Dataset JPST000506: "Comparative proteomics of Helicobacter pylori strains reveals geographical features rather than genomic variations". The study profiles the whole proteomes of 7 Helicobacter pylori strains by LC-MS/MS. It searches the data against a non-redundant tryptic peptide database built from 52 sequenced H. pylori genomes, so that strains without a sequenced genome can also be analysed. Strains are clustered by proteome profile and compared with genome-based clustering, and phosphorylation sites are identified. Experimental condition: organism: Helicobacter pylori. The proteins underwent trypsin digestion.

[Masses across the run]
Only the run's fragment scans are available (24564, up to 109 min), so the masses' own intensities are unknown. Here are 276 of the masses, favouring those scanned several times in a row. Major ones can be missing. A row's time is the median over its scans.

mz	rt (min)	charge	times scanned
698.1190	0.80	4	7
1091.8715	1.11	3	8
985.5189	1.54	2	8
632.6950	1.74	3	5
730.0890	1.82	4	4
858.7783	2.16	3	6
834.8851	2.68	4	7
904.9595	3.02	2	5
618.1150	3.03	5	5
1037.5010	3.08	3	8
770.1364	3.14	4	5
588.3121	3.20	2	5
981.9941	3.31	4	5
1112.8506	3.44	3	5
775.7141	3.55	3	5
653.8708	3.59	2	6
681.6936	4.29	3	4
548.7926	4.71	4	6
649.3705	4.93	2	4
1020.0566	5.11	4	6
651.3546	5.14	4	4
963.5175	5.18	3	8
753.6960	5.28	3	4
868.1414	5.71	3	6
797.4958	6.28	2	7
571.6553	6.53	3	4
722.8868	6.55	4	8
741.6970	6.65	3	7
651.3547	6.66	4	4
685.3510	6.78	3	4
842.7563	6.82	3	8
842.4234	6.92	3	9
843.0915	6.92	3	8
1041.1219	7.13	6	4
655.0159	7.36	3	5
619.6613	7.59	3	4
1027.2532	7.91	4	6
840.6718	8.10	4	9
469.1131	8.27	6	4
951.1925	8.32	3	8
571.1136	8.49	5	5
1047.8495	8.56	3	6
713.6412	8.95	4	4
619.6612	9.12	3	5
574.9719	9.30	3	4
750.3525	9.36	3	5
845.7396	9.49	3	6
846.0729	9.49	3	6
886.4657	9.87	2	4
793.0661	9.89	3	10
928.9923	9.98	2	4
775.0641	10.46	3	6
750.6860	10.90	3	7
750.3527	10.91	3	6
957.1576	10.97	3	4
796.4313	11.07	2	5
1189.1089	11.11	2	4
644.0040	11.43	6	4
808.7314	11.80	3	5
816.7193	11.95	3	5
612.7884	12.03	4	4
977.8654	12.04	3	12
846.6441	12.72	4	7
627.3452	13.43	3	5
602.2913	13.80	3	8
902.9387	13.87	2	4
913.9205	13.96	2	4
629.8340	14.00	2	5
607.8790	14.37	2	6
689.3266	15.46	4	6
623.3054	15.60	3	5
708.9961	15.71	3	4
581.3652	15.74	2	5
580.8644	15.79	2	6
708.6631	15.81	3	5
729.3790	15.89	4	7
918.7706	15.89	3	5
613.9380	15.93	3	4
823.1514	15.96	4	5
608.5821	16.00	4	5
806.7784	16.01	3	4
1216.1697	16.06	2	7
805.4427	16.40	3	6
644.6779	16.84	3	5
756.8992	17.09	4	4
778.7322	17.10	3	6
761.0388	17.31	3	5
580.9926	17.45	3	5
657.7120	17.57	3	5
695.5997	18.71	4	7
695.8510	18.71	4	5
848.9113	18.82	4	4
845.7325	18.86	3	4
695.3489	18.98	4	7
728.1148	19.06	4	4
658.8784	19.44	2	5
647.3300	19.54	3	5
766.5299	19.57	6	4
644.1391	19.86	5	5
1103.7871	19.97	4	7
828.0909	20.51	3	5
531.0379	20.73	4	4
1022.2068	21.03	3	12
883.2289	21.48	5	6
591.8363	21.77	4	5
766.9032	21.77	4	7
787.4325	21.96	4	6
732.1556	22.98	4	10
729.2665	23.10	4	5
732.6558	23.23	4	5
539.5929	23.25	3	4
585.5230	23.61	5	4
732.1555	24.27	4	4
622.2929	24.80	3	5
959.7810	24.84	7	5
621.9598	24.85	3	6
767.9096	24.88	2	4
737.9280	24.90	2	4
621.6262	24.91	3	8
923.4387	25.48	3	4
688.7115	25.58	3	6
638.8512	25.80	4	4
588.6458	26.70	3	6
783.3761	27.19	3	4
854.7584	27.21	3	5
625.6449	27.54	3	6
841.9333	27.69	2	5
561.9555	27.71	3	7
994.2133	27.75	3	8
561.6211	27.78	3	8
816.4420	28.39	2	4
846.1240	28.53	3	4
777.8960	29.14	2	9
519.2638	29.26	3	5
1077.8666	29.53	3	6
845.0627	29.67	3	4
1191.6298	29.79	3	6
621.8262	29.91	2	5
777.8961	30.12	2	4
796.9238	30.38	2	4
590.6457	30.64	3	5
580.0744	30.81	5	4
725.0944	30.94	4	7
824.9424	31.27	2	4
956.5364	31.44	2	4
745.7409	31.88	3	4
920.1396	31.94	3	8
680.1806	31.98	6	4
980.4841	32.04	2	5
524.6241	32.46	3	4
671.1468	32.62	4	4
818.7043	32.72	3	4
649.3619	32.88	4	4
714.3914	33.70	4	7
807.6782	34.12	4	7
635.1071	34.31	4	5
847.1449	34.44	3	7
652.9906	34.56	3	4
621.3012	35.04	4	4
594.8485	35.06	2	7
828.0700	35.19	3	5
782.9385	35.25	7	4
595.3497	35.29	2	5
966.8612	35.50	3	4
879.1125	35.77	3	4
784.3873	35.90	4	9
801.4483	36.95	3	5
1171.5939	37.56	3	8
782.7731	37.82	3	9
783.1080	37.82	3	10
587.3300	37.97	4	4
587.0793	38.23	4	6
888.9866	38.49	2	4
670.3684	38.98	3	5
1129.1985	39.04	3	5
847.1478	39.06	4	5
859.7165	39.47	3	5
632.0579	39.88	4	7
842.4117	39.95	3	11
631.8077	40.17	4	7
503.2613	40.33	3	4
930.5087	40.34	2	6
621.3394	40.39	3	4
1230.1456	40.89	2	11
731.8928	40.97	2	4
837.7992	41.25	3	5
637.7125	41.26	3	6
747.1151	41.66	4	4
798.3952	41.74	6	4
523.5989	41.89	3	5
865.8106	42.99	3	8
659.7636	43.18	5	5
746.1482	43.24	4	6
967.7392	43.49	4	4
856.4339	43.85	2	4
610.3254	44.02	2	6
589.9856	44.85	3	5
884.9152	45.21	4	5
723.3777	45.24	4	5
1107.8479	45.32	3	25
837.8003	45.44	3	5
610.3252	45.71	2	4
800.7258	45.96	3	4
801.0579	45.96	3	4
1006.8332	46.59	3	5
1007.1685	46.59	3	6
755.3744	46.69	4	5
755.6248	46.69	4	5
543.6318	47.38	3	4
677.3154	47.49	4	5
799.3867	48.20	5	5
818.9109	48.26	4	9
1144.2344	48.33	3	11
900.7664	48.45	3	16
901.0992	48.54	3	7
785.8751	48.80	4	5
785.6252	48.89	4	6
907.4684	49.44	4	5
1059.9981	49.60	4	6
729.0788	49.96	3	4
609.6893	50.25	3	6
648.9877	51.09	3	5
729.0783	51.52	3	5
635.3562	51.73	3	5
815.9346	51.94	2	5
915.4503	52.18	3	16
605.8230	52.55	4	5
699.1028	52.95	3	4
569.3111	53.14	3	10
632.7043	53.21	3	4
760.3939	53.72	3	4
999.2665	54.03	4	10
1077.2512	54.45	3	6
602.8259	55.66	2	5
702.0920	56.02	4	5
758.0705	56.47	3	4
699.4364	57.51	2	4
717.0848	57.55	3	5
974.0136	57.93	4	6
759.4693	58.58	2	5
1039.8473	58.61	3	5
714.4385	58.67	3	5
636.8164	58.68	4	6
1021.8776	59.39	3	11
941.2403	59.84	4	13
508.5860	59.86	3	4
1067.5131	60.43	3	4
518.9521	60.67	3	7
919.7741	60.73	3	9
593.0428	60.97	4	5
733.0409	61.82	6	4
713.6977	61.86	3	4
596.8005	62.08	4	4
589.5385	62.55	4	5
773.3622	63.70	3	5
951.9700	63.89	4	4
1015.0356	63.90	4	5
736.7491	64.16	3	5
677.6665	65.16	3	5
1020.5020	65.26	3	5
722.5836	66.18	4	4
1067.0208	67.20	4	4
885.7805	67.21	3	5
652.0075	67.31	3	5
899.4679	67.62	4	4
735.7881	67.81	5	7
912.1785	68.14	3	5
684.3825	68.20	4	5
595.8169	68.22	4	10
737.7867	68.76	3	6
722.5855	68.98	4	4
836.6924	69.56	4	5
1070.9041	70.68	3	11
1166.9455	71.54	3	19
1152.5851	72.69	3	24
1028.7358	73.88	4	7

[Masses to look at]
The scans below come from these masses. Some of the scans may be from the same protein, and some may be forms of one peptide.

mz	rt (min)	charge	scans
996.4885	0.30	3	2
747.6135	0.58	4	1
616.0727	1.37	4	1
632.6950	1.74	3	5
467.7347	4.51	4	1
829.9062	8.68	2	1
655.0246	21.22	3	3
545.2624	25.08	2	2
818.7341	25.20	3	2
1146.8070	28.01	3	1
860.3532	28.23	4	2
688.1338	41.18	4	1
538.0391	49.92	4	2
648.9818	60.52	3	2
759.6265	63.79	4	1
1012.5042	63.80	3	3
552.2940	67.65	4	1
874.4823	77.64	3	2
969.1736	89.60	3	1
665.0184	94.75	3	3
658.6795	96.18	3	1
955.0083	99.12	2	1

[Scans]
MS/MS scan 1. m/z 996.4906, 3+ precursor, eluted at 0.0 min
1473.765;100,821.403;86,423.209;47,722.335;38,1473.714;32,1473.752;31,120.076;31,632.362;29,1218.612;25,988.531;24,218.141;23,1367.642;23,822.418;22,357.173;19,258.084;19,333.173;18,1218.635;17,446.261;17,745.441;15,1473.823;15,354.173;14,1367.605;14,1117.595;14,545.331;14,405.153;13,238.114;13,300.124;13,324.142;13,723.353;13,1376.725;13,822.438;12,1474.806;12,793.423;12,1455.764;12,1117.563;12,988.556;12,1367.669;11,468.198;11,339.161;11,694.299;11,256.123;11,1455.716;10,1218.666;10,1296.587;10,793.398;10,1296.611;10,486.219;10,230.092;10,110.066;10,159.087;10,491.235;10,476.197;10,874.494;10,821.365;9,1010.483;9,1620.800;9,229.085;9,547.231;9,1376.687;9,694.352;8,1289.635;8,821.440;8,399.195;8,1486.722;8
Possible identities:
- GGNAVWHVPC(+57.02)FAAFPSATENELSVLDAK	99%
Protein: a variant or close relative of NADP-specific glutamate dehydrogenase (gdhA, Q9ZKD8)
Assigned peaks:
1473.765;100 [?],821.403;86 [b8],423.209;47 [?],722.335;38 [b7],1473.714;32 [?],1473.752;31 [y14],120.076;31 [?],632.362;29 [y6],1218.612;25 [y11],988.531;24 [y9],218.141;23 [?],1367.642;23 [b13],822.418;22 [?],357.173;19 [internal NEL],258.084;19 [?],333.173;18 [y3],1218.635;17 [?],446.261;17 [y4],745.441;15 [y7],1473.823;15 [?],354.173;14 [?],1367.605;14 [?],1117.595;14 [?],545.331;14 [y5],405.153;13 [?],238.114;13 [?],300.124;13 [b4],324.142;13 [?],723.353;13 [?],1376.725;13 [?],822.438;12 [?],1474.806;12 [?],793.423;12 [?],1455.764;12 [?],1117.563;12 [y10],988.556;12 [?],1367.669;11 [?],468.198;11 [?],339.161;11 [?],694.299;11 [internal PC(+57.02)FAAF],256.123;11 [?],1455.716;10 [y14-H2O],1218.666;10 [?],1296.587;10 [b12],793.398;10 [?],1296.611;10 [?],486.219;10 [internal ENEL],230.092;10 [?],110.066;10 [?],159.087;10 [?],491.235;10 [?],476.197;10 [internal PC(+57.02)FA],874.494;10 [y8],821.365;9 [?],1010.483;9 [?],1620.800;9 [y15],229.085;9 [?],547.231;9 [internal PC(+57.02)FAA],1376.687;9 [y13],694.352;8 [?],1289.635;8 [y12],821.440;8 [?],399.195;8 [b5],1486.722;8 [?]

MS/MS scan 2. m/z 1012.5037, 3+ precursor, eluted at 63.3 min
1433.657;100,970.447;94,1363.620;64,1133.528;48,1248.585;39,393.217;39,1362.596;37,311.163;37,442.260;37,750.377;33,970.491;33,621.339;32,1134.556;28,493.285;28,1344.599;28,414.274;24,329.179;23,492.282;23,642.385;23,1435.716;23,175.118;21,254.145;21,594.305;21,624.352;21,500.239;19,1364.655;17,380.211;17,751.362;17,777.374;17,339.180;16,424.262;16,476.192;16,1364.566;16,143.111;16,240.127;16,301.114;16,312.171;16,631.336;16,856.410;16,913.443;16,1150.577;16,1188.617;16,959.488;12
Possible identities:
- GLSAISLSTDTSALTAIANDYGYEEVFAR	45%
- GLSALSLSTDTSALTAIANDYGYEEVFAR	45%
I/L variants: identical fragment masses.
Protein: Phosphoheptose isomerase (gmhA, A0A1V3BCX8)
Assigned peaks, assuming the first:
1433.657;100 [y12],970.447;94 [y8],1363.620;64 [?],1133.528;48 [y9],1248.585;39 [?],393.217;39 [?],1362.596;37 [y11],311.163;37 [?],442.260;37 [b5],750.377;33 [y6],970.491;33 [?],621.339;32 [y5],1134.556;28 [?],493.285;28 [?],1344.599;28 [y11-H2O],414.274;24 [a5],329.179;23 [b4],492.282;23 [?],642.385;23 [b7],1435.716;23 [?],175.118;21 [y1],254.145;21 [?],594.305;21 [?],624.352;21 [?],500.239;19 [?],1364.655;17 [?],380.211;17 [?],751.362;17 [?],777.374;17 [?],339.180;16 [?],424.262;16 [b5-H2O],476.192;16 [?],1364.566;16 [?],143.111;16 [?],240.127;16 [?],301.114;16 [internal AND],312.171;16 [?],631.336;16 [?],856.410;16 [?],913.443;16 [y7],1150.577;16 [?],1188.617;16 [?],959.488;12 [?]

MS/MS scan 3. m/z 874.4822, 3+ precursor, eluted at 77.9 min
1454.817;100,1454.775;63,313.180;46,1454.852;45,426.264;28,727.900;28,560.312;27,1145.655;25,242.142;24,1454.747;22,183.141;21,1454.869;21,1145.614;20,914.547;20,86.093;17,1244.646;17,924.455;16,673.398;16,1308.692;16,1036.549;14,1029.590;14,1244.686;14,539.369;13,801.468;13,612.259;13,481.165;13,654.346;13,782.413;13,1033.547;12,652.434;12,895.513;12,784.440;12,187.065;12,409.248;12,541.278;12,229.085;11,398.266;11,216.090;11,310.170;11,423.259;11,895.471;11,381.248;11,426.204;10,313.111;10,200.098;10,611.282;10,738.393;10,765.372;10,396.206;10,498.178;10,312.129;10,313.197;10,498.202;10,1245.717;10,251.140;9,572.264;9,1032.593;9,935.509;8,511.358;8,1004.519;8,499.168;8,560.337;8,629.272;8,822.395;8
Possible identities:
- DANNTLIQALIPISQDLQIHIYK	90%
Protein: Metalloendopeptidase like protein (NCTC13338_01021, A0A377IRH3)
Assigned peaks:
1454.817;100 [y12],1454.775;63 [?],313.180;46 [?],1454.852;45 [?],426.264;28 [?],727.900;28 [y12^2],560.312;27 [y4],1145.655;25 [?],242.142;24 [?],1454.747;22 [?],183.141;21 [?],1454.869;21 [?],1145.614;20 [?],914.547;20 [y7],86.093;17 [?],1244.646;17 [y10],924.455;16 [b9-NH3],673.398;16 [y5],1308.692;16 [?],1036.549;14 [b10-H2O],1029.590;14 [y8],1244.686;14 [y22-H2O^2],539.369;13 [?],801.468;13 [y6],612.259;13 [b6-NH3],481.165;13 [?],654.346;13 [internal PISQDL],782.413;13 [?],1033.547;12 [?],652.434;12 [?],895.513;12 [?],784.440;12 [y13^2],187.065;12 [?],409.248;12 [?],541.278;12 [?],229.085;11 [?],398.266;11 [?],216.090;11 [?],310.170;11 [y2],423.259;11 [y3],895.471;11 [?],381.248;11 [?],426.204;10 [?],313.111;10 [?],200.098;10 [?],611.282;10 [b6-H2O],738.393;10 [?],765.372;10 [?],396.206;10 [?],498.178;10 [?],312.129;10 [?],313.197;10 [?],498.202;10 [b5-H2O],1245.717;10 [?],251.140;9 [?],572.264;9 [?],1032.593;9 [?],935.509;8 [?],511.358;8 [?],1004.519;8 [?],499.168;8 [b5-NH3],560.337;8 [?],629.272;8 [?],822.395;8 [?]

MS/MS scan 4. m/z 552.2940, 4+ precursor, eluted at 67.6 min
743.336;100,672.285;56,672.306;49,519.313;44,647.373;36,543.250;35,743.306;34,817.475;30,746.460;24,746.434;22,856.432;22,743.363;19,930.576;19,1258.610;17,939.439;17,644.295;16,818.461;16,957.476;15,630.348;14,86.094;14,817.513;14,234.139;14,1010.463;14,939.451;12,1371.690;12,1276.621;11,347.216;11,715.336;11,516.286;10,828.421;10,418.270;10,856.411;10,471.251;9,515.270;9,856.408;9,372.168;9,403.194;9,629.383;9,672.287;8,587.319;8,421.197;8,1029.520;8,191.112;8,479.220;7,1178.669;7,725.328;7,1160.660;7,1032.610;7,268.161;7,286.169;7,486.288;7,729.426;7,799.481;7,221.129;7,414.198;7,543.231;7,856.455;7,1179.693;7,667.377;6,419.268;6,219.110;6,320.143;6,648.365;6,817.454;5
Possible identities:
- (+57.02)-REAEEAVNAFTLAVETALSK	35%
Protein: DNA-binding protein HU (HGK51_04090, A0ABD7CCD5), if the peptide is right
Assigned peaks:
743.336;100 [b6],672.285;56 [?],672.306;49 [?],519.313;44 [y5],647.373;36 [?],543.250;35 [b4],743.306;34 [?],817.475;30 [?],746.460;24 [?],746.434;22 [?],856.432;22 [?],743.363;19 [?],930.576;19 [?],1258.610;17 [?],939.439;17 [?],644.295;16 [a5],818.461;16 [y8],957.476;15 [?],630.348;14 [y6-H2O],86.094;14 [immonium L/I],817.513;14 [?],234.139;14 [?],1010.463;14 [b9-NH3],939.451;12 [?],1371.690;12 [?],1276.621;11 [?],347.216;11 [?],715.336;11 [a6],516.286;10 [?],828.421;10 [?],418.270;10 [y4],856.411;10 [?],471.251;9 [?],515.270;9 [?],856.408;9 [?],372.168;9 [b6^2],403.194;9 [?],629.383;9 [?],672.287;8 [b5],587.319;8 [?],421.197;8 [?],1029.520;8 [?],191.112;8 [?],479.220;7 [?],1178.669;7 [?],725.328;7 [b6-H2O],1160.660;7 [?],1032.610;7 [y10],268.161;7 [?],286.169;7 [?],486.288;7 [?],729.426;7 [y7-H2O],799.481;7 [?],221.129;7 [?],414.198;7 [internal EAVN],543.231;7 [?],856.455;7 [?],1179.693;7 [?],667.377;6 [?],419.268;6 [?],219.110;6 [?],320.143;6 [?],648.365;6 [y6],817.454;5 [?]

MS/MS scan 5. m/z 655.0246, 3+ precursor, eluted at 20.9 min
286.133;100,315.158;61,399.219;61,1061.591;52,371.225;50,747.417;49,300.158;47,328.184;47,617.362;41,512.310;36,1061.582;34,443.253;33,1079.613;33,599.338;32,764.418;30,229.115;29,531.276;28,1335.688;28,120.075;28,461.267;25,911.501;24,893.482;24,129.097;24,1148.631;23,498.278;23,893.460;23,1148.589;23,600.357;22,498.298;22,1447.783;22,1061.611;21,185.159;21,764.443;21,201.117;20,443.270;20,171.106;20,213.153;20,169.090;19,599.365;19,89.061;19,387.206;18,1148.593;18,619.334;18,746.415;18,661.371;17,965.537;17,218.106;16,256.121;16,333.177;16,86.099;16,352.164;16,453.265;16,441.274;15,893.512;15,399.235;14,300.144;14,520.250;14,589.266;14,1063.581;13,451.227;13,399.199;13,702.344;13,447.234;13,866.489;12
Possible identities: not identified

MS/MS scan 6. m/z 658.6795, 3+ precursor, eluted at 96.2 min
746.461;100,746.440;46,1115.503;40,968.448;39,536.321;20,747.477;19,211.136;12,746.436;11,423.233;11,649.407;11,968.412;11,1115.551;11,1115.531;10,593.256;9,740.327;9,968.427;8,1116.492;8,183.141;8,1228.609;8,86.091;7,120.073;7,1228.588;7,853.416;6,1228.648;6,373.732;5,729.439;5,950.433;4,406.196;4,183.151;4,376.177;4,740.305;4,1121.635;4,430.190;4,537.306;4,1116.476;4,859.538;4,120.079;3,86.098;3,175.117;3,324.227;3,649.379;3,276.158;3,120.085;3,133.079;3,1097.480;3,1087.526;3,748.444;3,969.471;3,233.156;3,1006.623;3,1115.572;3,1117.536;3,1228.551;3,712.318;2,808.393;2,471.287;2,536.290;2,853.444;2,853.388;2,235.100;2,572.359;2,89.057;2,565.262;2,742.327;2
Possible identities:
- KGEDYFLDFIPIIFTR	99%
Protein: Metalloendopeptidase like protein (NCTC13338_01021, A0A377IRH3)
Assigned peaks:
746.461;100 [y6],746.440;46 [?],1115.503;40 [b9],968.448;39 [?],536.321;20 [y4],747.477;19 [?],211.136;12 [?],746.436;11 [?],423.233;11 [y3],649.407;11 [y5],968.412;11 [?],1115.551;11 [?],1115.531;10 [?],593.256;9 [b5],740.327;9 [b6],968.427;8 [b8],1116.492;8 [?],183.141;8 [?],1228.609;8 [?],86.091;7 [?],120.073;7 [?],1228.588;7 [b10],853.416;6 [b7],1228.648;6 [?],373.732;5 [y6^2],729.439;5 [y6-NH3],950.433;4 [b8-H2O],406.196;4 [?],183.151;4 [?],376.177;4 [?],740.305;4 [?],1121.635;4 [y9],430.190;4 [b4],537.306;4 [?],1116.476;4 [?],859.538;4 [y7],120.079;3 [immonium F],86.098;3 [immonium L/I],175.117;3 [y1],324.227;3 [internal IPI],649.379;3 [?],276.158;3 [?],120.085;3 [?],133.079;3 [?],1097.480;3 [b9-H2O],1087.526;3 [?],748.444;3 [?],969.471;3 [?],233.156;3 [?],1006.623;3 [y8],1115.572;3 [?],1117.536;3 [?],1228.551;3 [?],712.318;2 [?],808.393;2 [?],471.287;2 [?],536.290;2 [?],853.444;2 [?],853.388;2 [?],235.100;2 [?],572.359;2 [?],89.057;2 [?],565.262;2 [a5],742.327;2 [?]

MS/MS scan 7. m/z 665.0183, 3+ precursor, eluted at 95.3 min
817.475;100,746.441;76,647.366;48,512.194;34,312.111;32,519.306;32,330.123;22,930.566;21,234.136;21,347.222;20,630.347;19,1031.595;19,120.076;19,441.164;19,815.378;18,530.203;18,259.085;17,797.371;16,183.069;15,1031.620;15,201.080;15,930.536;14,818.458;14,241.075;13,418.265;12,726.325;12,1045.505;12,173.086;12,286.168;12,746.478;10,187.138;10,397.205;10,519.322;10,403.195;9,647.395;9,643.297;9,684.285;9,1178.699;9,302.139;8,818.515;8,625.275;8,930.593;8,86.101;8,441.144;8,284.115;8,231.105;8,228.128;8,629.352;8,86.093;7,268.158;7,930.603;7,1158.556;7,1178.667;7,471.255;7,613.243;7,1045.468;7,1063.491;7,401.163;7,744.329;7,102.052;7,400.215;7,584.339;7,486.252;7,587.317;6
Possible identities:
- EAEEAVNAFTLAVETALSK	90%
Protein: DNA-binding protein HU (HGK51_04090, A0ABD7CCD5)
Assigned peaks:
817.475;100 [?],746.441;76 [?],647.366;48 [?],512.194;34 [b5-H2O],312.111;32 [b3-H2O],519.306;32 [y5],330.123;22 [b3],930.566;21 [?],234.136;21 [?],347.222;20 [y3],630.347;19 [y6-H2O],1031.595;19 [?],120.076;19 [?],441.164;19 [b4-H2O],815.378;18 [?],530.203;18 [b5],259.085;17 [?],797.371;16 [?],183.069;15 [?],1031.620;15 [?],201.080;15 [?],930.536;14 [?],818.458;14 [y8],241.075;13 [?],418.265;12 [y4],726.325;12 [?],1045.505;12 [?],173.086;12 [?],286.168;12 [?],746.478;10 [?],187.138;10 [?],397.205;10 [?],519.322;10 [?],403.195;9 [?],647.395;9 [?],643.297;9 [?],684.285;9 [?],1178.699;9 [?],302.139;8 [a3],818.515;8 [?],625.275;8 [?],930.593;8 [?],86.101;8 [?],441.144;8 [?],284.115;8 [?],231.105;8 [?],228.128;8 [?],629.352;8 [?],86.093;7 [immonium L/I],268.158;7 [?],930.603;7 [?],1158.556;7 [?],1178.667;7 [?],471.255;7 [?],613.243;7 [?],1045.468;7 [b10-NH3],1063.491;7 [?],401.163;7 [internal AEEA],744.329;7 [?],102.052;7 [a1],400.215;7 [?],584.339;7 [?],486.252;7 [?],587.317;6 [?]

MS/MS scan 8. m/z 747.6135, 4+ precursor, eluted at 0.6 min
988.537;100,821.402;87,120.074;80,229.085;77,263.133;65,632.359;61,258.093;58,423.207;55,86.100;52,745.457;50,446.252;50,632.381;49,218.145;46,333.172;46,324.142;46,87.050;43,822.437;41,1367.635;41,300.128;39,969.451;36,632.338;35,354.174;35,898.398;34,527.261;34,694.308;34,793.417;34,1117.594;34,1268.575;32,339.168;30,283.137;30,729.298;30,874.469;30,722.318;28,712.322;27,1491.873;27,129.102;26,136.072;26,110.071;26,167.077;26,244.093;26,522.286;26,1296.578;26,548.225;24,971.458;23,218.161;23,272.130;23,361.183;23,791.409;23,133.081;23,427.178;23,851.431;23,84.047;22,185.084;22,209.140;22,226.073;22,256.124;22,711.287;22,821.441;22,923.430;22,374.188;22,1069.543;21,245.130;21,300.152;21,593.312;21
Same neutral mass as scan 1, in a different charge state. The peaks in common include scan 1's b4, b8, b12, b13, y3, y6, y7 and y9.
Possible identities:
- GGNAVWHVPC(+57.02)FAAFPSATENELSVLDAK	90%
Protein: a variant or close relative of NADP-specific glutamate dehydrogenase (gdhA, Q9ZKD8)
Assigned peaks:
988.537;100 [y9],821.402;87 [b8],120.074;80 [?],229.085;77 [?],263.133;65 [?],632.359;61 [y6],258.093;58 [?],423.207;55 [?],86.100;52 [?],745.457;50 [y7],446.252;50 [?],632.381;49 [?],218.145;46 [?],333.172;46 [y3],324.142;46 [?],87.050;43 [?],822.437;41 [?],1367.635;41 [b13],300.128;39 [b4],969.451;36 [?],632.338;35 [?],354.174;35 [?],898.398;34 [?],527.261;34 [?],694.308;34 [?],793.417;34 [?],1117.594;34 [y10],1268.575;32 [?],339.168;30 [?],283.137;30 [?],729.298;30 [?],874.469;30 [?],722.318;28 [?],712.322;27 [?],1491.873;27 [?],129.102;26 [y1-H2O],136.072;26 [?],110.071;26 [immonium H],167.077;26 [?],244.093;26 [?],522.286;26 [?],1296.578;26 [b12],548.225;24 [?],971.458;23 [?],218.161;23 [?],272.130;23 [?],361.183;23 [?],791.409;23 [?],133.081;23 [?],427.178;23 [?],851.431;23 [?],84.047;22 [?],185.084;22 [?],209.140;22 [?],226.073;22 [?],256.124;22 [?],711.287;22 [?],821.441;22 [?],923.430;22 [?],374.188;22 [?],1069.543;21 [?],245.130;21 [?],300.152;21 [internal LDA],593.312;21 [?]

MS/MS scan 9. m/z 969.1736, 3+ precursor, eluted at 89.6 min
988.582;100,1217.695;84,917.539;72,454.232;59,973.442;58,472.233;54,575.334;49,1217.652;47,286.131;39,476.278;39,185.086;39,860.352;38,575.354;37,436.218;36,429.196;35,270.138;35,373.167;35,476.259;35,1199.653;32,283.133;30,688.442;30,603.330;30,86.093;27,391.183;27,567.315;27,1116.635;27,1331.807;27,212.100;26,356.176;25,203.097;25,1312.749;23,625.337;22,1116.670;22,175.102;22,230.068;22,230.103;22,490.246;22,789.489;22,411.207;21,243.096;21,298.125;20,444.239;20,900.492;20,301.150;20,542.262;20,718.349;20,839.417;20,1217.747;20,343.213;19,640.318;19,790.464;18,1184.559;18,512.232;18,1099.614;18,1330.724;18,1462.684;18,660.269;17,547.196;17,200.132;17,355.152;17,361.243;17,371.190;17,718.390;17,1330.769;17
Possible identities: none found

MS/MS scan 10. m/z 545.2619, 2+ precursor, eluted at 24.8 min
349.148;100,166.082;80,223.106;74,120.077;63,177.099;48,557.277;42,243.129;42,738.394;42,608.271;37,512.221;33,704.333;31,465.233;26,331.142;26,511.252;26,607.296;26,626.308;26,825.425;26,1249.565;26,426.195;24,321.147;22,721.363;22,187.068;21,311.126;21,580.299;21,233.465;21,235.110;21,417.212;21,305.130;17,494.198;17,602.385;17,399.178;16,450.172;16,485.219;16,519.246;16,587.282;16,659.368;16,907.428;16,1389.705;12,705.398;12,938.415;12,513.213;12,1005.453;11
Possible identities:
- NSFYLLEGF	99%
Protein: Metalloendopeptidase like protein (NCTC13338_01021, A0A377IRH3)
Assigned peaks:
349.148;100 [b3],166.082;80 [?],223.106;74 [y2],120.077;63 [?],177.099;48 [?],557.277;42 [?],243.129;42 [?],738.394;42 [b6],608.271;37 [b5-NH3],512.221;33 [b4],704.333;31 [?],465.233;26 [y4],331.142;26 [b3-H2O],511.252;26 [internal SFYL],607.296;26 [b5-H2O],626.308;26 [?],825.425;26 [?],1249.565;26 [?],426.195;24 [?],321.147;22 [?],721.363;22 [b6-NH3],187.068;21 [?],311.126;21 [?],580.299;21 [?],233.465;21 [?],235.110;21 [?],417.212;21 [?],305.130;17 [?],494.198;17 [b4-H2O],602.385;17 [?],399.178;16 [?],450.172;16 [?],485.219;16 [?],519.246;16 [?],587.282;16 [?],659.368;16 [?],907.428;16 [b8-NH3],1389.705;12 [?],705.398;12 [?],938.415;12 [?],513.213;12 [?],1005.453;11 [?]

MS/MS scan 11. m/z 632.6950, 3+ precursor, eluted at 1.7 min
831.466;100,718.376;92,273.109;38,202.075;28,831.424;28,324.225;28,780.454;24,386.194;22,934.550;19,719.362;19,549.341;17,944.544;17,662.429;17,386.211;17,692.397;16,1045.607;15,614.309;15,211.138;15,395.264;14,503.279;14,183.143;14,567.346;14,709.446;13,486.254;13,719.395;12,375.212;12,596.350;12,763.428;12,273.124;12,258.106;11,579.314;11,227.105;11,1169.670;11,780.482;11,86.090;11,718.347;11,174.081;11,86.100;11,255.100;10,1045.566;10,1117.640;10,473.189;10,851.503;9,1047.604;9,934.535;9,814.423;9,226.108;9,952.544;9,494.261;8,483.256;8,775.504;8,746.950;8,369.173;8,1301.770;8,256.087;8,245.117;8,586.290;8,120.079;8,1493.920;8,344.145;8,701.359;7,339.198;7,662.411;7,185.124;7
Possible identities:
- NSALPILAATLLSQQEVK	99%
Protein: a variant or close relative of UDP-N-acetylglucosamine 1-carboxyvinyltransferase (murA, P56189)
Assigned peaks:
831.466;100 [y7],718.376;92 [y6],273.109;38 [?],202.075;28 [?],831.424;28 [?],324.225;28 [?],780.454;24 [b8],386.194;22 [?],934.550;19 [?],719.362;19 [?],549.341;17 [?],944.544;17 [y8],662.429;17 [?],386.211;17 [b4],692.397;16 [b7-NH3],1045.607;15 [y9],614.309;15 [y5-NH3],211.138;15 [?],395.264;14 [internal ALPI],503.279;14 [y4],183.143;14 [?],567.346;14 [?],709.446;13 [?],486.254;13 [y4-NH3],719.395;12 [?],375.212;12 [?],596.350;12 [b6],763.428;12 [b8-NH3],273.124;12 [b3],258.106;11 [?],579.314;11 [b6-NH3],227.105;11 [?],1169.670;11 [y11-H2O],780.482;11 [?],86.090;11 [?],718.347;11 [?],174.081;11 [?],86.100;11 [?],255.100;10 [?],1045.566;10 [?],1117.640;10 [?],473.189;10 [?],851.503;9 [b9],1047.604;9 [b11-H2O],934.535;9 [b10-H2O],814.423;9 [y7-NH3],226.108;9 [?],952.544;9 [b10],494.261;8 [?],483.256;8 [b5],775.504;8 [?],746.950;8 [y14-H2O^2],369.173;8 [b4-NH3],1301.770;8 [?],256.087;8 [?],245.117;8 [?],586.290;8 [?],120.079;8 [?],1493.920;8 [?],344.145;8 [?],701.359;7 [y6-NH3],339.198;7 [?],662.411;7 [?],185.124;7 [?]

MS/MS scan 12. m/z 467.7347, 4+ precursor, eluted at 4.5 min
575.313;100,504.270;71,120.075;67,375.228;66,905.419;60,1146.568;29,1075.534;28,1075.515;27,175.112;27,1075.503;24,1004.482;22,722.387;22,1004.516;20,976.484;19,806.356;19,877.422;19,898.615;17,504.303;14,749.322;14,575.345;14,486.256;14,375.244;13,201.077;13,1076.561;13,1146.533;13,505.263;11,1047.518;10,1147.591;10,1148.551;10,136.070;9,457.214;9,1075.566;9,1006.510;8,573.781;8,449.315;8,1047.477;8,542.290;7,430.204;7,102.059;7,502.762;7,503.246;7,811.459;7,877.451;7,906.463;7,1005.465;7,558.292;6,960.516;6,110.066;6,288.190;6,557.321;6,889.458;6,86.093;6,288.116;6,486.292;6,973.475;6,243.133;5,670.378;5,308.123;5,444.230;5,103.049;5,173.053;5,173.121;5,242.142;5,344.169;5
Possible identities:
- N(+0.98)GYLYHGVVAAFAESLR	95%
Protein: Large ribosomal subunit protein uL18 (rplR, P56043)
Assigned peaks:
575.313;100 [y5],504.270;71 [y4],120.075;67 [?],375.228;66 [y3],905.419;60 [b8],1146.568;29 [b11],1075.534;28 [?],1075.515;27 [b10],175.112;27 [?],1075.503;24 [?],1004.482;22 [b9],722.387;22 [y6],1004.516;20 [?],976.484;19 [a9],806.356;19 [b7],877.422;19 [a8],898.615;17 [?],504.303;14 [?],749.322;14 [b6],575.345;14 [?],486.256;14 [?],375.244;13 [?],201.077;13 [?],1076.561;13 [?],1146.533;13 [?],505.263;11 [?],1047.518;10 [a10],1147.591;10 [?],1148.551;10 [?],136.070;9 [?],457.214;9 [?],1075.566;9 [?],1006.510;8 [?],573.781;8 [b11^2],449.315;8 [?],1047.477;8 [?],542.290;7 [?],430.204;7 [?],102.059;7 [?],502.762;7 [?],503.246;7 [?],811.459;7 [?],877.451;7 [?],906.463;7 [?],1005.465;7 [?],558.292;6 [y5-NH3],960.516;6 [?],110.066;6 [?],288.190;6 [?],557.321;6 [?],889.458;6 [?],86.093;6 [?],288.116;6 [internal AES],486.292;6 [?],973.475;6 [?],243.133;5 [?],670.378;5 [?],308.123;5 [a3],444.230;5 [?],103.049;5 [?],173.053;5 [b2],173.121;5 [?],242.142;5 [?],344.169;5 [?]

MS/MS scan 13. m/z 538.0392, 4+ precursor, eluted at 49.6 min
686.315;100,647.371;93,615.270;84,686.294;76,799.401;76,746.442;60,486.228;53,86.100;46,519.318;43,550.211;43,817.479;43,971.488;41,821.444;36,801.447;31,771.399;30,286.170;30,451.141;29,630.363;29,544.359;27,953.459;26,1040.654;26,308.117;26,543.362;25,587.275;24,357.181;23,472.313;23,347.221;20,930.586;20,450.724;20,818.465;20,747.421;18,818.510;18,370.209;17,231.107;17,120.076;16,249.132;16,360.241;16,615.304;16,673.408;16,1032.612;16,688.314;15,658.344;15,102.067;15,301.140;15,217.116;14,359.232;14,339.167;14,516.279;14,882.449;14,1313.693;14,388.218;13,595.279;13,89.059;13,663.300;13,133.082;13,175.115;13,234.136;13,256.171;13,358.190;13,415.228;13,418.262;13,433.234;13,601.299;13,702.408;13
Compared with scan 7, the neutral mass is about 156.09 Da heavier. The peaks in common include that scan's y4, y5 and y8. Moved by the same mass: that scan's b3 to 486.23 (b4 here).
Possible identities:
- REAEEAVNAFTLAVETALSK	90%
Protein: DNA-binding protein HU (HGK51_04090, A0ABD7CCD5)
Assigned peaks:
686.315;100 [b6],647.371;93 [?],615.270;84 [b5],686.294;76 [?],799.401;76 [?],746.442;60 [?],486.228;53 [b4],86.100;46 [?],519.318;43 [y5],550.211;43 [?],817.479;43 [?],971.488;41 [?],821.444;36 [?],801.447;31 [y8-NH3],771.399;30 [?],286.170;30 [?],451.141;29 [?],630.363;29 [?],544.359;27 [?],953.459;26 [?],1040.654;26 [?],308.117;26 [?],543.362;25 [?],587.275;24 [a5],357.181;23 [b3],472.313;23 [?],347.221;20 [?],930.586;20 [?],450.724;20 [?],818.465;20 [y8],747.421;18 [y7],818.510;18 [?],370.209;17 [?],231.107;17 [?],120.076;16 [?],249.132;16 [?],360.241;16 [?],615.304;16 [?],673.408;16 [?],1032.612;16 [y10],688.314;15 [?],658.344;15 [?],102.067;15 [?],301.140;15 [?],217.116;14 [y2-NH3],359.232;14 [?],339.167;14 [?],516.279;14 [?],882.449;14 [?],1313.693;14 [?],388.218;13 [?],595.279;13 [?],89.059;13 [?],663.300;13 [?],133.082;13 [?],175.115;13 [?],234.136;13 [?],256.171;13 [?],358.190;13 [?],415.228;13 [?],418.262;13 [y4],433.234;13 [?],601.299;13 [?],702.408;13 [?]

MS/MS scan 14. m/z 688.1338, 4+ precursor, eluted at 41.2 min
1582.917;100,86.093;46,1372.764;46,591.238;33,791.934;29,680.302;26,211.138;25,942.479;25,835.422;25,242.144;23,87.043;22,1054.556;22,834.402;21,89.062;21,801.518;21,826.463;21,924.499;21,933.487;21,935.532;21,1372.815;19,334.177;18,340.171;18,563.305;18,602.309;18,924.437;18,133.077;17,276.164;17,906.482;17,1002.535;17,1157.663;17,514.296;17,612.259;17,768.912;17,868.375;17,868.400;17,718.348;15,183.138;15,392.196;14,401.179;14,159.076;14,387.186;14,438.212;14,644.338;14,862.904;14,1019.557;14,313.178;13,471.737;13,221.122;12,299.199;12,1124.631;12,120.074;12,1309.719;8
Possible identities:
- DANNTLIQALIPISQDLQIHIYKK	60%
Protein: Metalloendopeptidase like protein (NCTC13338_01021, A0A377IRH3), if the peptide is right
Assigned peaks:
1582.917;100 [y13],86.093;46 [?],1372.764;46 [y11],591.238;33 [?],791.934;29 [?],680.302;26 [?],211.138;25 [?],942.479;25 [?],835.422;25 [?],242.144;23 [?],87.043;22 [?],1054.556;22 [b10],834.402;21 [?],89.062;21 [?],801.518;21 [?],826.463;21 [?],924.499;21 [?],933.487;21 [?],935.532;21 [?],1372.815;19 [?],334.177;18 [?],340.171;18 [?],563.305;18 [?],602.309;18 [?],924.437;18 [b9-NH3],133.077;17 [?],276.164;17 [?],906.482;17 [?],1002.535;17 [?],1157.663;17 [y9],514.296;17 [?],612.259;17 [b6-NH3],768.912;17 [?],868.375;17 [?],868.400;17 [?],718.348;15 [?],183.138;15 [?],392.196;14 [?],401.179;14 [internal ANNT],159.076;14 [a2],387.186;14 [?],438.212;14 [?],644.338;14 [?],862.904;14 [?],1019.557;14 [?],313.178;13 [?],471.737;13 [?],221.122;12 [?],299.199;12 [?],1124.631;12 [?],120.074;12 [?],1309.719;8 [?]

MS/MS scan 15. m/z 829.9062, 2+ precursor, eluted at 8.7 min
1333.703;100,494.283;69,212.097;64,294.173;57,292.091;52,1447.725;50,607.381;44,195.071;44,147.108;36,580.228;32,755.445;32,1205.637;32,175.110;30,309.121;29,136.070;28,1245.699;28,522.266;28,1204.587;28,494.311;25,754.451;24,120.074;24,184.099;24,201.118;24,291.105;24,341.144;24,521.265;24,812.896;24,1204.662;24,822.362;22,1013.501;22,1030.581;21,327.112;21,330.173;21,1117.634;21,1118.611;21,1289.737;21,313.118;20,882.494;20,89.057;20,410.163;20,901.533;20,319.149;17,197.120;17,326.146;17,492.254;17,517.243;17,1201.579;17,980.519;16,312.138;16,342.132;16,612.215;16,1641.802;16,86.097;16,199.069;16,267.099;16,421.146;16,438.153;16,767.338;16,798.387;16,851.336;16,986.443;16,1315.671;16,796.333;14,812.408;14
Possible identities:
- NPNESSEFFISLFK	90%
Protein: Glycine--tRNA ligase beta subunit (glyS, A0AAE7PBH4)
Assigned peaks:
1333.703;100 [?],494.283;69 [?],212.097;64 [?],294.173;57 [?],292.091;52 [?],1447.725;50 [y12],607.381;44 [y5],195.071;44 [?],147.108;36 [?],580.228;32 [?],755.445;32 [?],1205.637;32 [?],175.110;30 [?],309.121;29 [b3-NH3],136.070;28 [?],1245.699;28 [?],522.266;28 [?],1204.587;28 [?],494.311;25 [?],754.451;24 [y6],120.074;24 [?],184.099;24 [?],201.118;24 [?],291.105;24 [?],341.144;24 [?],521.265;24 [?],812.896;24 [?],1204.662;24 [?],822.362;22 [?],1013.501;22 [?],1030.581;21 [y8],327.112;21 [?],330.173;21 [?],1117.634;21 [?],1118.611;21 [?],1289.737;21 [?],313.118;20 [?],882.494;20 [?],89.057;20 [?],410.163;20 [?],901.533;20 [y7],319.149;17 [?],197.120;17 [?],326.146;17 [b3],492.254;17 [?],517.243;17 [?],1201.579;17 [?],980.519;16 [?],312.138;16 [?],342.132;16 [?],612.215;16 [b6-NH3],1641.802;16 [?],86.097;16 [immonium L/I],199.069;16 [?],267.099;16 [?],421.146;16 [?],438.153;16 [b4-NH3],767.338;16 [?],798.387;16 [?],851.336;16 [?],986.443;16 [?],1315.671;16 [y11-H2O],796.333;14 [?],812.408;14 [?]

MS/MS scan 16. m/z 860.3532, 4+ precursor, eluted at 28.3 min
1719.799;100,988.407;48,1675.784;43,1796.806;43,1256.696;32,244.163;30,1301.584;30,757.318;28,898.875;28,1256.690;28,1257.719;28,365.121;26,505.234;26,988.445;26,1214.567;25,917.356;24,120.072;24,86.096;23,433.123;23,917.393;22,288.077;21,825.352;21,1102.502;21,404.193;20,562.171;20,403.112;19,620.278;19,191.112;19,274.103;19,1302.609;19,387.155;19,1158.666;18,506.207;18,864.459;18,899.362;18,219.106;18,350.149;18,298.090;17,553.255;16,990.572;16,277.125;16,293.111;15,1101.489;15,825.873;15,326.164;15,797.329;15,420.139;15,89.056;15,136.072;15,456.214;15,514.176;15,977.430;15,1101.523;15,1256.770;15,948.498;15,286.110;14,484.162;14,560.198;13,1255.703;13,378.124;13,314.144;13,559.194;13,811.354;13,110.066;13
Possible identities:
- SDDDFYELVGDDDGVFGC(+57.02)MSLIAC(+57.02)HDTC(+57.02)PK	90%
Protein: a variant or close relative of Fumarate reductase iron-sulfur subunit (frdB, O06914)
Assigned peaks:
1719.799;100 [?],988.407;48 [y8],1675.784;43 [?],1796.806;43 [?],1256.696;32 [?],244.163;30 [y2],1301.584;30 [y11],757.318;28 [y6],898.875;28 [y15^2],1256.690;28 [?],1257.719;28 [?],365.121;26 [?],505.234;26 [?],988.445;26 [?],1214.567;25 [y10],917.356;24 [y7],120.072;24 [?],86.096;23 [immonium L/I],433.123;23 [b4],917.393;22 [?],288.077;21 [?],825.352;21 [y14^2],1102.502;21 [?],404.193;20 [y3],562.171;20 [b5-H2O],403.112;19 [internal GDDD],620.278;19 [y5],191.112;19 [?],274.103;19 [?],1302.609;19 [?],387.155;19 [?],1158.666;18 [?],506.207;18 [?],864.459;18 [?],899.362;18 [y7-H2O],219.106;18 [?],350.149;18 [?],298.090;17 [?],553.255;16 [?],990.572;16 [?],277.125;16 [?],293.111;15 [?],1101.489;15 [y9],825.873;15 [?],326.164;15 [?],797.329;15 [?],420.139;15 [?],89.056;15 [?],136.072;15 [?],456.214;15 [?],514.176;15 [?],977.430;15 [?],1101.523;15 [?],1256.770;15 [?],948.498;15 [?],286.110;14 [?],484.162;14 [internal AC(+57.02)HD],560.198;13 [?],1255.703;13 [?],378.124;13 [?],314.144;13 [?],559.194;13 [?],811.354;13 [?],110.066;13 [?]

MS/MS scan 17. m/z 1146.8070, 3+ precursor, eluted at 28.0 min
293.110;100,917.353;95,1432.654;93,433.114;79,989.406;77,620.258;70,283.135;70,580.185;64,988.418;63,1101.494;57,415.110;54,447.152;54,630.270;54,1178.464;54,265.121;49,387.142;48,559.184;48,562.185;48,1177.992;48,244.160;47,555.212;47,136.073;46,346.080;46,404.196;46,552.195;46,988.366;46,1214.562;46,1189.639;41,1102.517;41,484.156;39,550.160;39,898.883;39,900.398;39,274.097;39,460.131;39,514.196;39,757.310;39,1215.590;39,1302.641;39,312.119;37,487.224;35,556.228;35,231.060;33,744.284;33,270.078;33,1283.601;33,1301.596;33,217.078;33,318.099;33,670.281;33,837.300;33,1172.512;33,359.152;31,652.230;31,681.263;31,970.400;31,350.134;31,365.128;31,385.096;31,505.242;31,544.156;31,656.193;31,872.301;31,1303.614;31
The same neutral mass as scan 16, in a different charge state and at about the same time. Shared peaks include that scan's b4, y3, y7, y9, y10, y11 and y15^2.
Possible identities:
- SDDDFYELVGDDDGVFGC(+57.02)MSLIAC(+57.02)HDTC(+57.02)PK	90%
Protein: a variant or close relative of Fumarate reductase iron-sulfur subunit (frdB, O06914)
Assigned peaks:
293.110;100 [?],917.353;95 [y7],1432.654;93 [y12],433.114;79 [b4],989.406;77 [?],620.258;70 [?],283.135;70 [?],580.185;64 [b5],988.418;63 [?],1101.494;57 [y9],415.110;54 [b4-H2O],447.152;54 [?],630.270;54 [?],1178.464;54 [?],265.121;49 [?],387.142;48 [?],559.184;48 [?],562.185;48 [b5-H2O],1177.992;48 [y21^2],244.160;47 [?],555.212;47 [internal DFYE],136.073;46 [immonium Y],346.080;46 [?],404.196;46 [y3],552.195;46 [a5],988.366;46 [?],1214.562;46 [y10],1189.639;41 [?],1102.517;41 [?],484.156;39 [?],550.160;39 [?],898.883;39 [y15^2],900.398;39 [?],274.097;39 [?],460.131;39 [?],514.196;39 [?],757.310;39 [?],1215.590;39 [?],1302.641;39 [?],312.119;37 [?],487.224;35 [?],556.228;35 [?],231.060;33 [?],744.284;33 [?],270.078;33 [?],1283.601;33 [y11-H2O],1301.596;33 [y11],217.078;33 [?],318.099;33 [b3],670.281;33 [?],837.300;33 [?],1172.512;33 [?],359.152;31 [?],652.230;31 [?],681.263;31 [?],970.400;31 [y8-H2O],350.134;31 [?],365.128;31 [internal FGC(+57.02)],385.096;31 [?],505.242;31 [y4],544.156;31 [?],656.193;31 [?],872.301;31 [b7],1303.614;31 [?]

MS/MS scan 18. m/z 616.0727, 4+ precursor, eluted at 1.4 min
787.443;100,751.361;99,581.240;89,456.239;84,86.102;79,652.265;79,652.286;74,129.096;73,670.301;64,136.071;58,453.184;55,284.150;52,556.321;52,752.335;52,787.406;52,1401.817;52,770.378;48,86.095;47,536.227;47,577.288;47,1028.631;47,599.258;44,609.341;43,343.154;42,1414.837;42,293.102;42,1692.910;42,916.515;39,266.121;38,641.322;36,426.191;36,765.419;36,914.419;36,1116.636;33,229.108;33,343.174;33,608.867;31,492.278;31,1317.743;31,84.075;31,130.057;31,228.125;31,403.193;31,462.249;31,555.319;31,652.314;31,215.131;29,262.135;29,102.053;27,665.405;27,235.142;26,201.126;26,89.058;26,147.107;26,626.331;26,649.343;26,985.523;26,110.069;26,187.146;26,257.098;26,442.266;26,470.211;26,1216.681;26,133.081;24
Possible identities:
- (+57.02)-EFHQAVYEAITSLKPLLDSDK	30%
- EFH(+57.02)QAVYEAITSLKPLLDSDK	5%
Positional isomers that this scan does not fully resolve.
Protein: NADP-specific glutamate dehydrogenase (gdhA, Q9ZKD8), if the peptide is right
Assigned peaks, assuming the first:
787.443;100 [?],751.361;99 [b6-H2O],581.240;89 [b4-H2O],456.239;84 [?],86.102;79 [?],652.265;79 [?],652.286;74 [b5-H2O],129.096;73 [?],670.301;64 [b5],136.071;58 [?],453.184;55 [b3-H2O],284.150;52 [?],556.321;52 [?],752.335;52 [b6-NH3],787.406;52 [y7],1401.817;52 [?],770.378;48 [y7-NH3],86.095;47 [immonium L/I],536.227;47 [?],577.288;47 [y5],1028.631;47 [?],599.258;44 [b4],609.341;43 [?],343.154;42 [?],1414.837;42 [?],293.102;42 [?],1692.910;42 [y15],916.515;39 [?],266.121;38 [?],641.322;36 [?],426.191;36 [?],765.419;36 [y14^2],914.419;36 [b7-H2O],1116.636;33 [?],229.108;33 [?],343.174;33 [?],608.867;31 [?],492.278;31 [?],1317.743;31 [?],84.075;31 [?],130.057;31 [?],228.125;31 [?],403.193;31 [?],462.249;31 [?],555.319;31 [?],652.314;31 [?],215.131;29 [?],262.135;29 [y2],102.053;27 [?],665.405;27 [?],235.142;26 [?],201.126;26 [?],89.058;26 [?],147.107;26 [?],626.331;26 [?],649.343;26 [?],985.523;26 [?],110.069;26 [immonium H],187.146;26 [?],257.098;26 [?],442.266;26 [?],470.211;26 [?],1216.681;26 [y11],133.081;24 [?]

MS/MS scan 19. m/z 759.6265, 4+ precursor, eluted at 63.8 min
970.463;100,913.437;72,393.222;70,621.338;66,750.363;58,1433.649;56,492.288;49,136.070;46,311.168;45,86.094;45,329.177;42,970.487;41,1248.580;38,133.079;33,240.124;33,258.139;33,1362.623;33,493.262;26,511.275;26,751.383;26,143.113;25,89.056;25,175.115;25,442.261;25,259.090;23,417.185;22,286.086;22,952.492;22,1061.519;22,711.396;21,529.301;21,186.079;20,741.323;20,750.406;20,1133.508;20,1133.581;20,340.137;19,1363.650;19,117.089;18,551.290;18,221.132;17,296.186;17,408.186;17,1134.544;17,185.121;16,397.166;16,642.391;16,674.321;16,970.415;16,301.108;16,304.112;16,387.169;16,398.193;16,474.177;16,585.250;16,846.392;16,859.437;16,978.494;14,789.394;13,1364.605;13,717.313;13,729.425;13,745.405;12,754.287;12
Possible identities:
- GLSAISLSTDTSALTAIANDYGYEEVFAR	50%
- GLSALSLSTDTSALTAIANDYGYEEVFAR	50%
I/L variants: identical fragment masses.
Protein: Phosphoheptose isomerase (gmhA, A0A1V3BCX8)
Assigned peaks, assuming the first:
970.463;100 [y8],913.437;72 [y7],393.222;70 [y3],621.338;66 [y5],750.363;58 [?],1433.649;56 [y12],492.288;49 [y4],136.070;46 [?],311.168;45 [y5^2],86.094;45 [immonium L/I],329.177;42 [b4],970.487;41 [?],1248.580;38 [?],133.079;33 [?],240.124;33 [?],258.139;33 [?],1362.623;33 [y11],493.262;26 [?],511.275;26 [?],751.383;26 [?],143.113;25 [?],89.056;25 [?],175.115;25 [?],442.261;25 [b5],259.090;23 [internal EE],417.185;22 [?],286.086;22 [?],952.492;22 [?],1061.519;22 [?],711.396;21 [b8-H2O],529.301;21 [b6],186.079;20 [?],741.323;20 [?],750.406;20 [?],1133.508;20 [y9],1133.581;20 [b12],340.137;19 [?],1363.650;19 [?],117.089;18 [?],551.290;18 [?],221.132;17 [?],296.186;17 [?],408.186;17 [?],1134.544;17 [?],185.121;16 [?],397.166;16 [?],642.391;16 [b7],674.321;16 [?],970.415;16 [?],301.108;16 [?],304.112;16 [internal STD],387.169;16 [?],398.193;16 [?],474.177;16 [?],585.250;16 [?],846.392;16 [?],859.437;16 [?],978.494;14 [?],789.394;13 [?],1364.605;13 [?],717.313;13 [y12^2],729.425;13 [b8],745.405;12 [?],754.287;12 [?]

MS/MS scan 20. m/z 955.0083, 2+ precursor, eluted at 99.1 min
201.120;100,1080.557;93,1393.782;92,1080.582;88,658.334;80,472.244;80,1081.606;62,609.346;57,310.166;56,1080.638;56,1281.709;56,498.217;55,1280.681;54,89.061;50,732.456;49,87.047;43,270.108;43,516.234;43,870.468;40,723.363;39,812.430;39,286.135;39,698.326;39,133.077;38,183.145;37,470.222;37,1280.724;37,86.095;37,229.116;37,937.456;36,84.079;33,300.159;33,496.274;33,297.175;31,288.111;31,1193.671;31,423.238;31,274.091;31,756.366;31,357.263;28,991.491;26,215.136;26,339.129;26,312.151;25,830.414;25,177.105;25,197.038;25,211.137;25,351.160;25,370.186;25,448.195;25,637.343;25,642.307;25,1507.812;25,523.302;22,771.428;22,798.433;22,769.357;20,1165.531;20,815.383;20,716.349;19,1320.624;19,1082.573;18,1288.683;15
Possible identities:
- DLGTELSLPLFNWLYK	99%
Protein: Sodium:calcium antiporter (HGK51_00605, A0ABD7CBC3)
Assigned peaks:
201.120;100 [a2],1080.557;93 [?],1393.782;92 [y11],1080.582;88 [y8],658.334;80 [internal PLFNW],472.244;80 [?],1081.606;62 [?],609.346;57 [y4],310.166;56 [?],1080.638;56 [?],1281.709;56 [?],498.217;55 [b5-H2O],1280.681;54 [?],89.061;50 [?],732.456;49 [?],87.047;43 [?],270.108;43 [?],516.234;43 [b5],870.468;40 [y6],723.363;39 [?],812.430;39 [y13^2],286.135;39 [b3],698.326;39 [b7-H2O],133.077;38 [?],183.145;37 [?],470.222;37 [?],1280.724;37 [y10],86.095;37 [immonium L/I],229.116;37 [b2],937.456;36 [?],84.079;33 [?],300.159;33 [?],496.274;33 [?],297.175;31 [?],288.111;31 [?],1193.671;31 [y9],423.238;31 [?],274.091;31 [?],756.366;31 [?],357.263;28 [?],991.491;26 [?],215.136;26 [?],339.129;26 [?],312.151;25 [?],830.414;25 [?],177.105;25 [?],197.038;25 [?],211.137;25 [?],351.160;25 [?],370.186;25 [?],448.195;25 [internal FNW],637.343;25 [?],642.307;25 [?],1507.812;25 [?],523.302;22 [?],771.428;22 [?],798.433;22 [?],769.357;20 [?],1165.531;20 [?],815.383;20 [?],716.349;19 [b7],1320.624;19 [?],1082.573;18 [?],1288.683;15 [?]

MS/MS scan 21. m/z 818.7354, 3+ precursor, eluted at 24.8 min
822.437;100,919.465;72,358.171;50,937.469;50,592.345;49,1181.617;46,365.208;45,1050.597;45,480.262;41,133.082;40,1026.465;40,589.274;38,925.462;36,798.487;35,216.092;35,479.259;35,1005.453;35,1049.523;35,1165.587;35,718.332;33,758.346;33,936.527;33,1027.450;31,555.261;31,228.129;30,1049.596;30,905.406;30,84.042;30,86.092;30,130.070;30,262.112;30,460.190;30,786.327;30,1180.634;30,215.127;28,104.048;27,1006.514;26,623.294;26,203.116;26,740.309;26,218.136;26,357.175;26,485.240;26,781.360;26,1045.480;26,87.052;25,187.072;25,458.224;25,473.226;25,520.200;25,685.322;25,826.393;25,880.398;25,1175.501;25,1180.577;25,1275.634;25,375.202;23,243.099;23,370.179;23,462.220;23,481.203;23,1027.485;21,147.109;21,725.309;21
Possible identities:
- LENQNASWTMVMLNTEINFAK	90%
Protein: Catalase-related peroxidase (HG562_02535, A0AAE7P7B4)
Assigned peaks:
822.437;100 [y7],919.465;72 [y8-NH3],358.171;50 [?],937.469;50 [?],592.345;49 [y5],1181.617;46 [?],365.208;45 [?],1050.597;45 [?],480.262;41 [?],133.082;40 [?],1026.465;40 [b9-H2O],589.274;38 [?],925.462;36 [?],798.487;35 [?],216.092;35 [?],479.259;35 [y4],1005.453;35 [?],1049.523;35 [y18^2],1165.587;35 [?],718.332;33 [?],758.346;33 [?],936.527;33 [?],1027.450;31 [b9-NH3],555.261;31 [?],228.129;30 [?],1049.596;30 [?],905.406;30 [?],84.042;30 [?],86.092;30 [?],130.070;30 [?],262.112;30 [?],460.190;30 [?],786.327;30 [?],1180.634;30 [?],215.127;28 [?],104.048;27 [?],1006.514;26 [?],623.294;26 [?],203.116;26 [?],740.309;26 [b7-NH3],218.136;26 [?],357.175;26 [b3],485.240;26 [b4],781.360;26 [?],1045.480;26 [?],87.052;25 [?],187.072;25 [?],458.224;25 [internal LNTE],473.226;25 [?],520.200;25 [?],685.322;25 [?],826.393;25 [?],880.398;25 [?],1175.501;25 [b10],1180.577;25 [?],1275.634;25 [?],375.202;23 [internal INF],243.099;23 [?],370.179;23 [?],462.220;23 [?],481.203;23 [?],1027.485;21 [?],147.109;21 [?],725.309;21 [?]

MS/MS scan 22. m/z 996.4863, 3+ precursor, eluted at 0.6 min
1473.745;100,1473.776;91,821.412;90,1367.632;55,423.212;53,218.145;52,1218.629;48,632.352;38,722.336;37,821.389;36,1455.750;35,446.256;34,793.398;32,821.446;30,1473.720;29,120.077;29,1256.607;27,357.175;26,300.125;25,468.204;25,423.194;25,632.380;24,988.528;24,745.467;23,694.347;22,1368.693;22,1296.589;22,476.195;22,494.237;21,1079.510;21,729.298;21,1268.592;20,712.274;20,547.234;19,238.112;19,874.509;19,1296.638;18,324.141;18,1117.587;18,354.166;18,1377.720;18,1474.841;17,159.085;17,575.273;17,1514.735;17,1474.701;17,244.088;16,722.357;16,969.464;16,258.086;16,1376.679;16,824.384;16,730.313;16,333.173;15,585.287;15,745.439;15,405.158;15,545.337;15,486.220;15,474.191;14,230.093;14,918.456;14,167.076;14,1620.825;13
The same neutral mass as scan 8, in a different charge state and at about the same time. The peaks in common include that scan's b4, b8, b12, b13, y3, y6, y9 and y10.
Possible identities:
- GGNAVWHVPC(+57.02)FAAFPSATENELSVLDAK	99%
Protein: a variant or close relative of NADP-specific glutamate dehydrogenase (gdhA, Q9ZKD8)
Assigned peaks:
1473.745;100 [y14],1473.776;91 [?],821.412;90 [b8],1367.632;55 [b13],423.212;53 [internal VWH],218.145;52 [?],1218.629;48 [y11],632.352;38 [y6],722.336;37 [b7],821.389;36 [?],1455.750;35 [y14-H2O],446.256;34 [y4],793.398;32 [?],821.446;30 [?],1473.720;29 [?],120.077;29 [?],1256.607;27 [?],357.175;26 [internal NEL],300.125;25 [b4],468.204;25 [?],423.194;25 [?],632.380;24 [?],988.528;24 [y9],745.467;23 [?],694.347;22 [?],1368.693;22 [?],1296.589;22 [b12],476.195;22 [internal PC(+57.02)FA],494.237;21 [?],1079.510;21 [?],729.298;21 [?],1268.592;20 [a12],712.274;20 [?],547.234;19 [internal PC(+57.02)FAA],238.112;19 [?],874.509;19 [?],1296.638;18 [?],324.141;18 [?],1117.587;18 [y10],354.166;18 [?],1377.720;18 [?],1474.841;17 [?],159.085;17 [?],575.273;17 [?],1514.735;17 [?],1474.701;17 [?],244.088;16 [?],722.357;16 [?],969.464;16 [?],258.086;16 [?],1376.679;16 [y13],824.384;16 [?],730.313;16 [?],333.173;15 [y3],585.287;15 [b6],745.439;15 [y7],405.158;15 [internal PC(+57.02)F],545.337;15 [y5],486.220;15 [internal ENEL],474.191;14 [?],230.093;14 [?],918.456;14 [b9],167.076;14 [?],1620.825;13 [y15]

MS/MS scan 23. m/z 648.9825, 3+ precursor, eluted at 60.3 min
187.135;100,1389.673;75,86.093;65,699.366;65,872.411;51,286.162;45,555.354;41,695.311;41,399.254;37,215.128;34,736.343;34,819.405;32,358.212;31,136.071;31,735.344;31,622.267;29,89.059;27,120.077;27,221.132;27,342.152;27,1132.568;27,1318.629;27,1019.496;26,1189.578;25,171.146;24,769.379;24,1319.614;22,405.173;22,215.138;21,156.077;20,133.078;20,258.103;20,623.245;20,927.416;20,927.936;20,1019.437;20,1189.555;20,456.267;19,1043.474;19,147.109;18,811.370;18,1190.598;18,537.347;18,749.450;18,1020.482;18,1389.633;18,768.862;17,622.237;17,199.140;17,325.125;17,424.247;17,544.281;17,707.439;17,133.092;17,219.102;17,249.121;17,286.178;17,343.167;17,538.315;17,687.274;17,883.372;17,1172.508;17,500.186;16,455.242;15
Possible identities: none found

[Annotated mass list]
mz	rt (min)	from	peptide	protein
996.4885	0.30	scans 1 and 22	GGNAVWHVPC(+57.02)FAAFPSATENELSVLDAK	a variant or close relative of gdhA
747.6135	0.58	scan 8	GGNAVWHVPC(+57.02)FAAFPSATENELSVLDAK	a variant or close relative of gdhA
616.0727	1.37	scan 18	(+57.02)-EFHQAVYEAITSLKPLLDSDK (only a guess)	gdhA, if the peptide is right
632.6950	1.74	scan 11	NSALPILAATLLSQQEVK	a variant or close relative of murA
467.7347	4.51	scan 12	N(+0.98)GYLYHGVVAAFAESLR	rplR
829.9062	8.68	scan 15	NPNESSEFFISLFK	glyS
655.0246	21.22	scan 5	unassigned	-
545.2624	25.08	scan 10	NSFYLLEGF	Metalloendopeptidase like protein (A0A377IRH3)
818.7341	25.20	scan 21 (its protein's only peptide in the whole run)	LENQNASWTMVMLNTEINFAK	Catalase-related peroxidase (A0AAE7P7B4) (rests on one peptide)
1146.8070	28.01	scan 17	SDDDFYELVGDDDGVFGC(+57.02)MSLIAC(+57.02)HDTC(+57.02)PK	a variant or close relative of frdB
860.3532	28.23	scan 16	SDDDFYELVGDDDGVFGC(+57.02)MSLIAC(+57.02)HDTC(+57.02)PK	a variant or close relative of frdB
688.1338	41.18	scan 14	DANNTLIQALIPISQDLQIHIYKK (uncertain)	Metalloendopeptidase like protein (A0A377IRH3), if the peptide is right
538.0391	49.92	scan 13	REAEEAVNAFTLAVETALSK	DNA-binding protein HU (A0ABD7CCD5)
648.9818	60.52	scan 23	unassigned	-
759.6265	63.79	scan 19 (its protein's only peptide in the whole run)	GLSAISLSTDTSALTAIANDYGYEEVFAR (I or L uncertain)	gmhA (rests on one peptide)
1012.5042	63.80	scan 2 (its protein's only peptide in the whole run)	GLSAISLSTDTSALTAIANDYGYEEVFAR (I or L uncertain)	gmhA (rests on one peptide)
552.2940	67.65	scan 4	(+57.02)-REAEEAVNAFTLAVETALSK (only a guess)	DNA-binding protein HU (A0ABD7CCD5), if the peptide is right
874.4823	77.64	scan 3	DANNTLIQALIPISQDLQIHIYK	Metalloendopeptidase like protein (A0A377IRH3)
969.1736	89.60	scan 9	unassigned	-
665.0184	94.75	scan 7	EAEEAVNAFTLAVETALSK	DNA-binding protein HU (A0ABD7CCD5)
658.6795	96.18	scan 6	KGEDYFLDFIPIIFTR	Metalloendopeptidase like protein (A0A377IRH3)
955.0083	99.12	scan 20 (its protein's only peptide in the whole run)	DLGTELSLPLFNWLYK	Sodium:calcium antiporter (A0ABD7CBC3) (rests on one peptide)

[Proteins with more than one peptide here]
- Scans 3, 6 and 10: 3 peptides of Metalloendopeptidase like protein (NCTC13338_01021, A0A377IRH3). These scans cover residues 93-131 and 398-406 of its 619 residues. Scan 14 may belong here too.
- Scans 7 and 13: 2 peptides of DNA-binding protein HU (HGK51_04090, A0ABD7CCD5). These scans cover residues 20-39 of its 94 residues. Scan 4 may belong here too.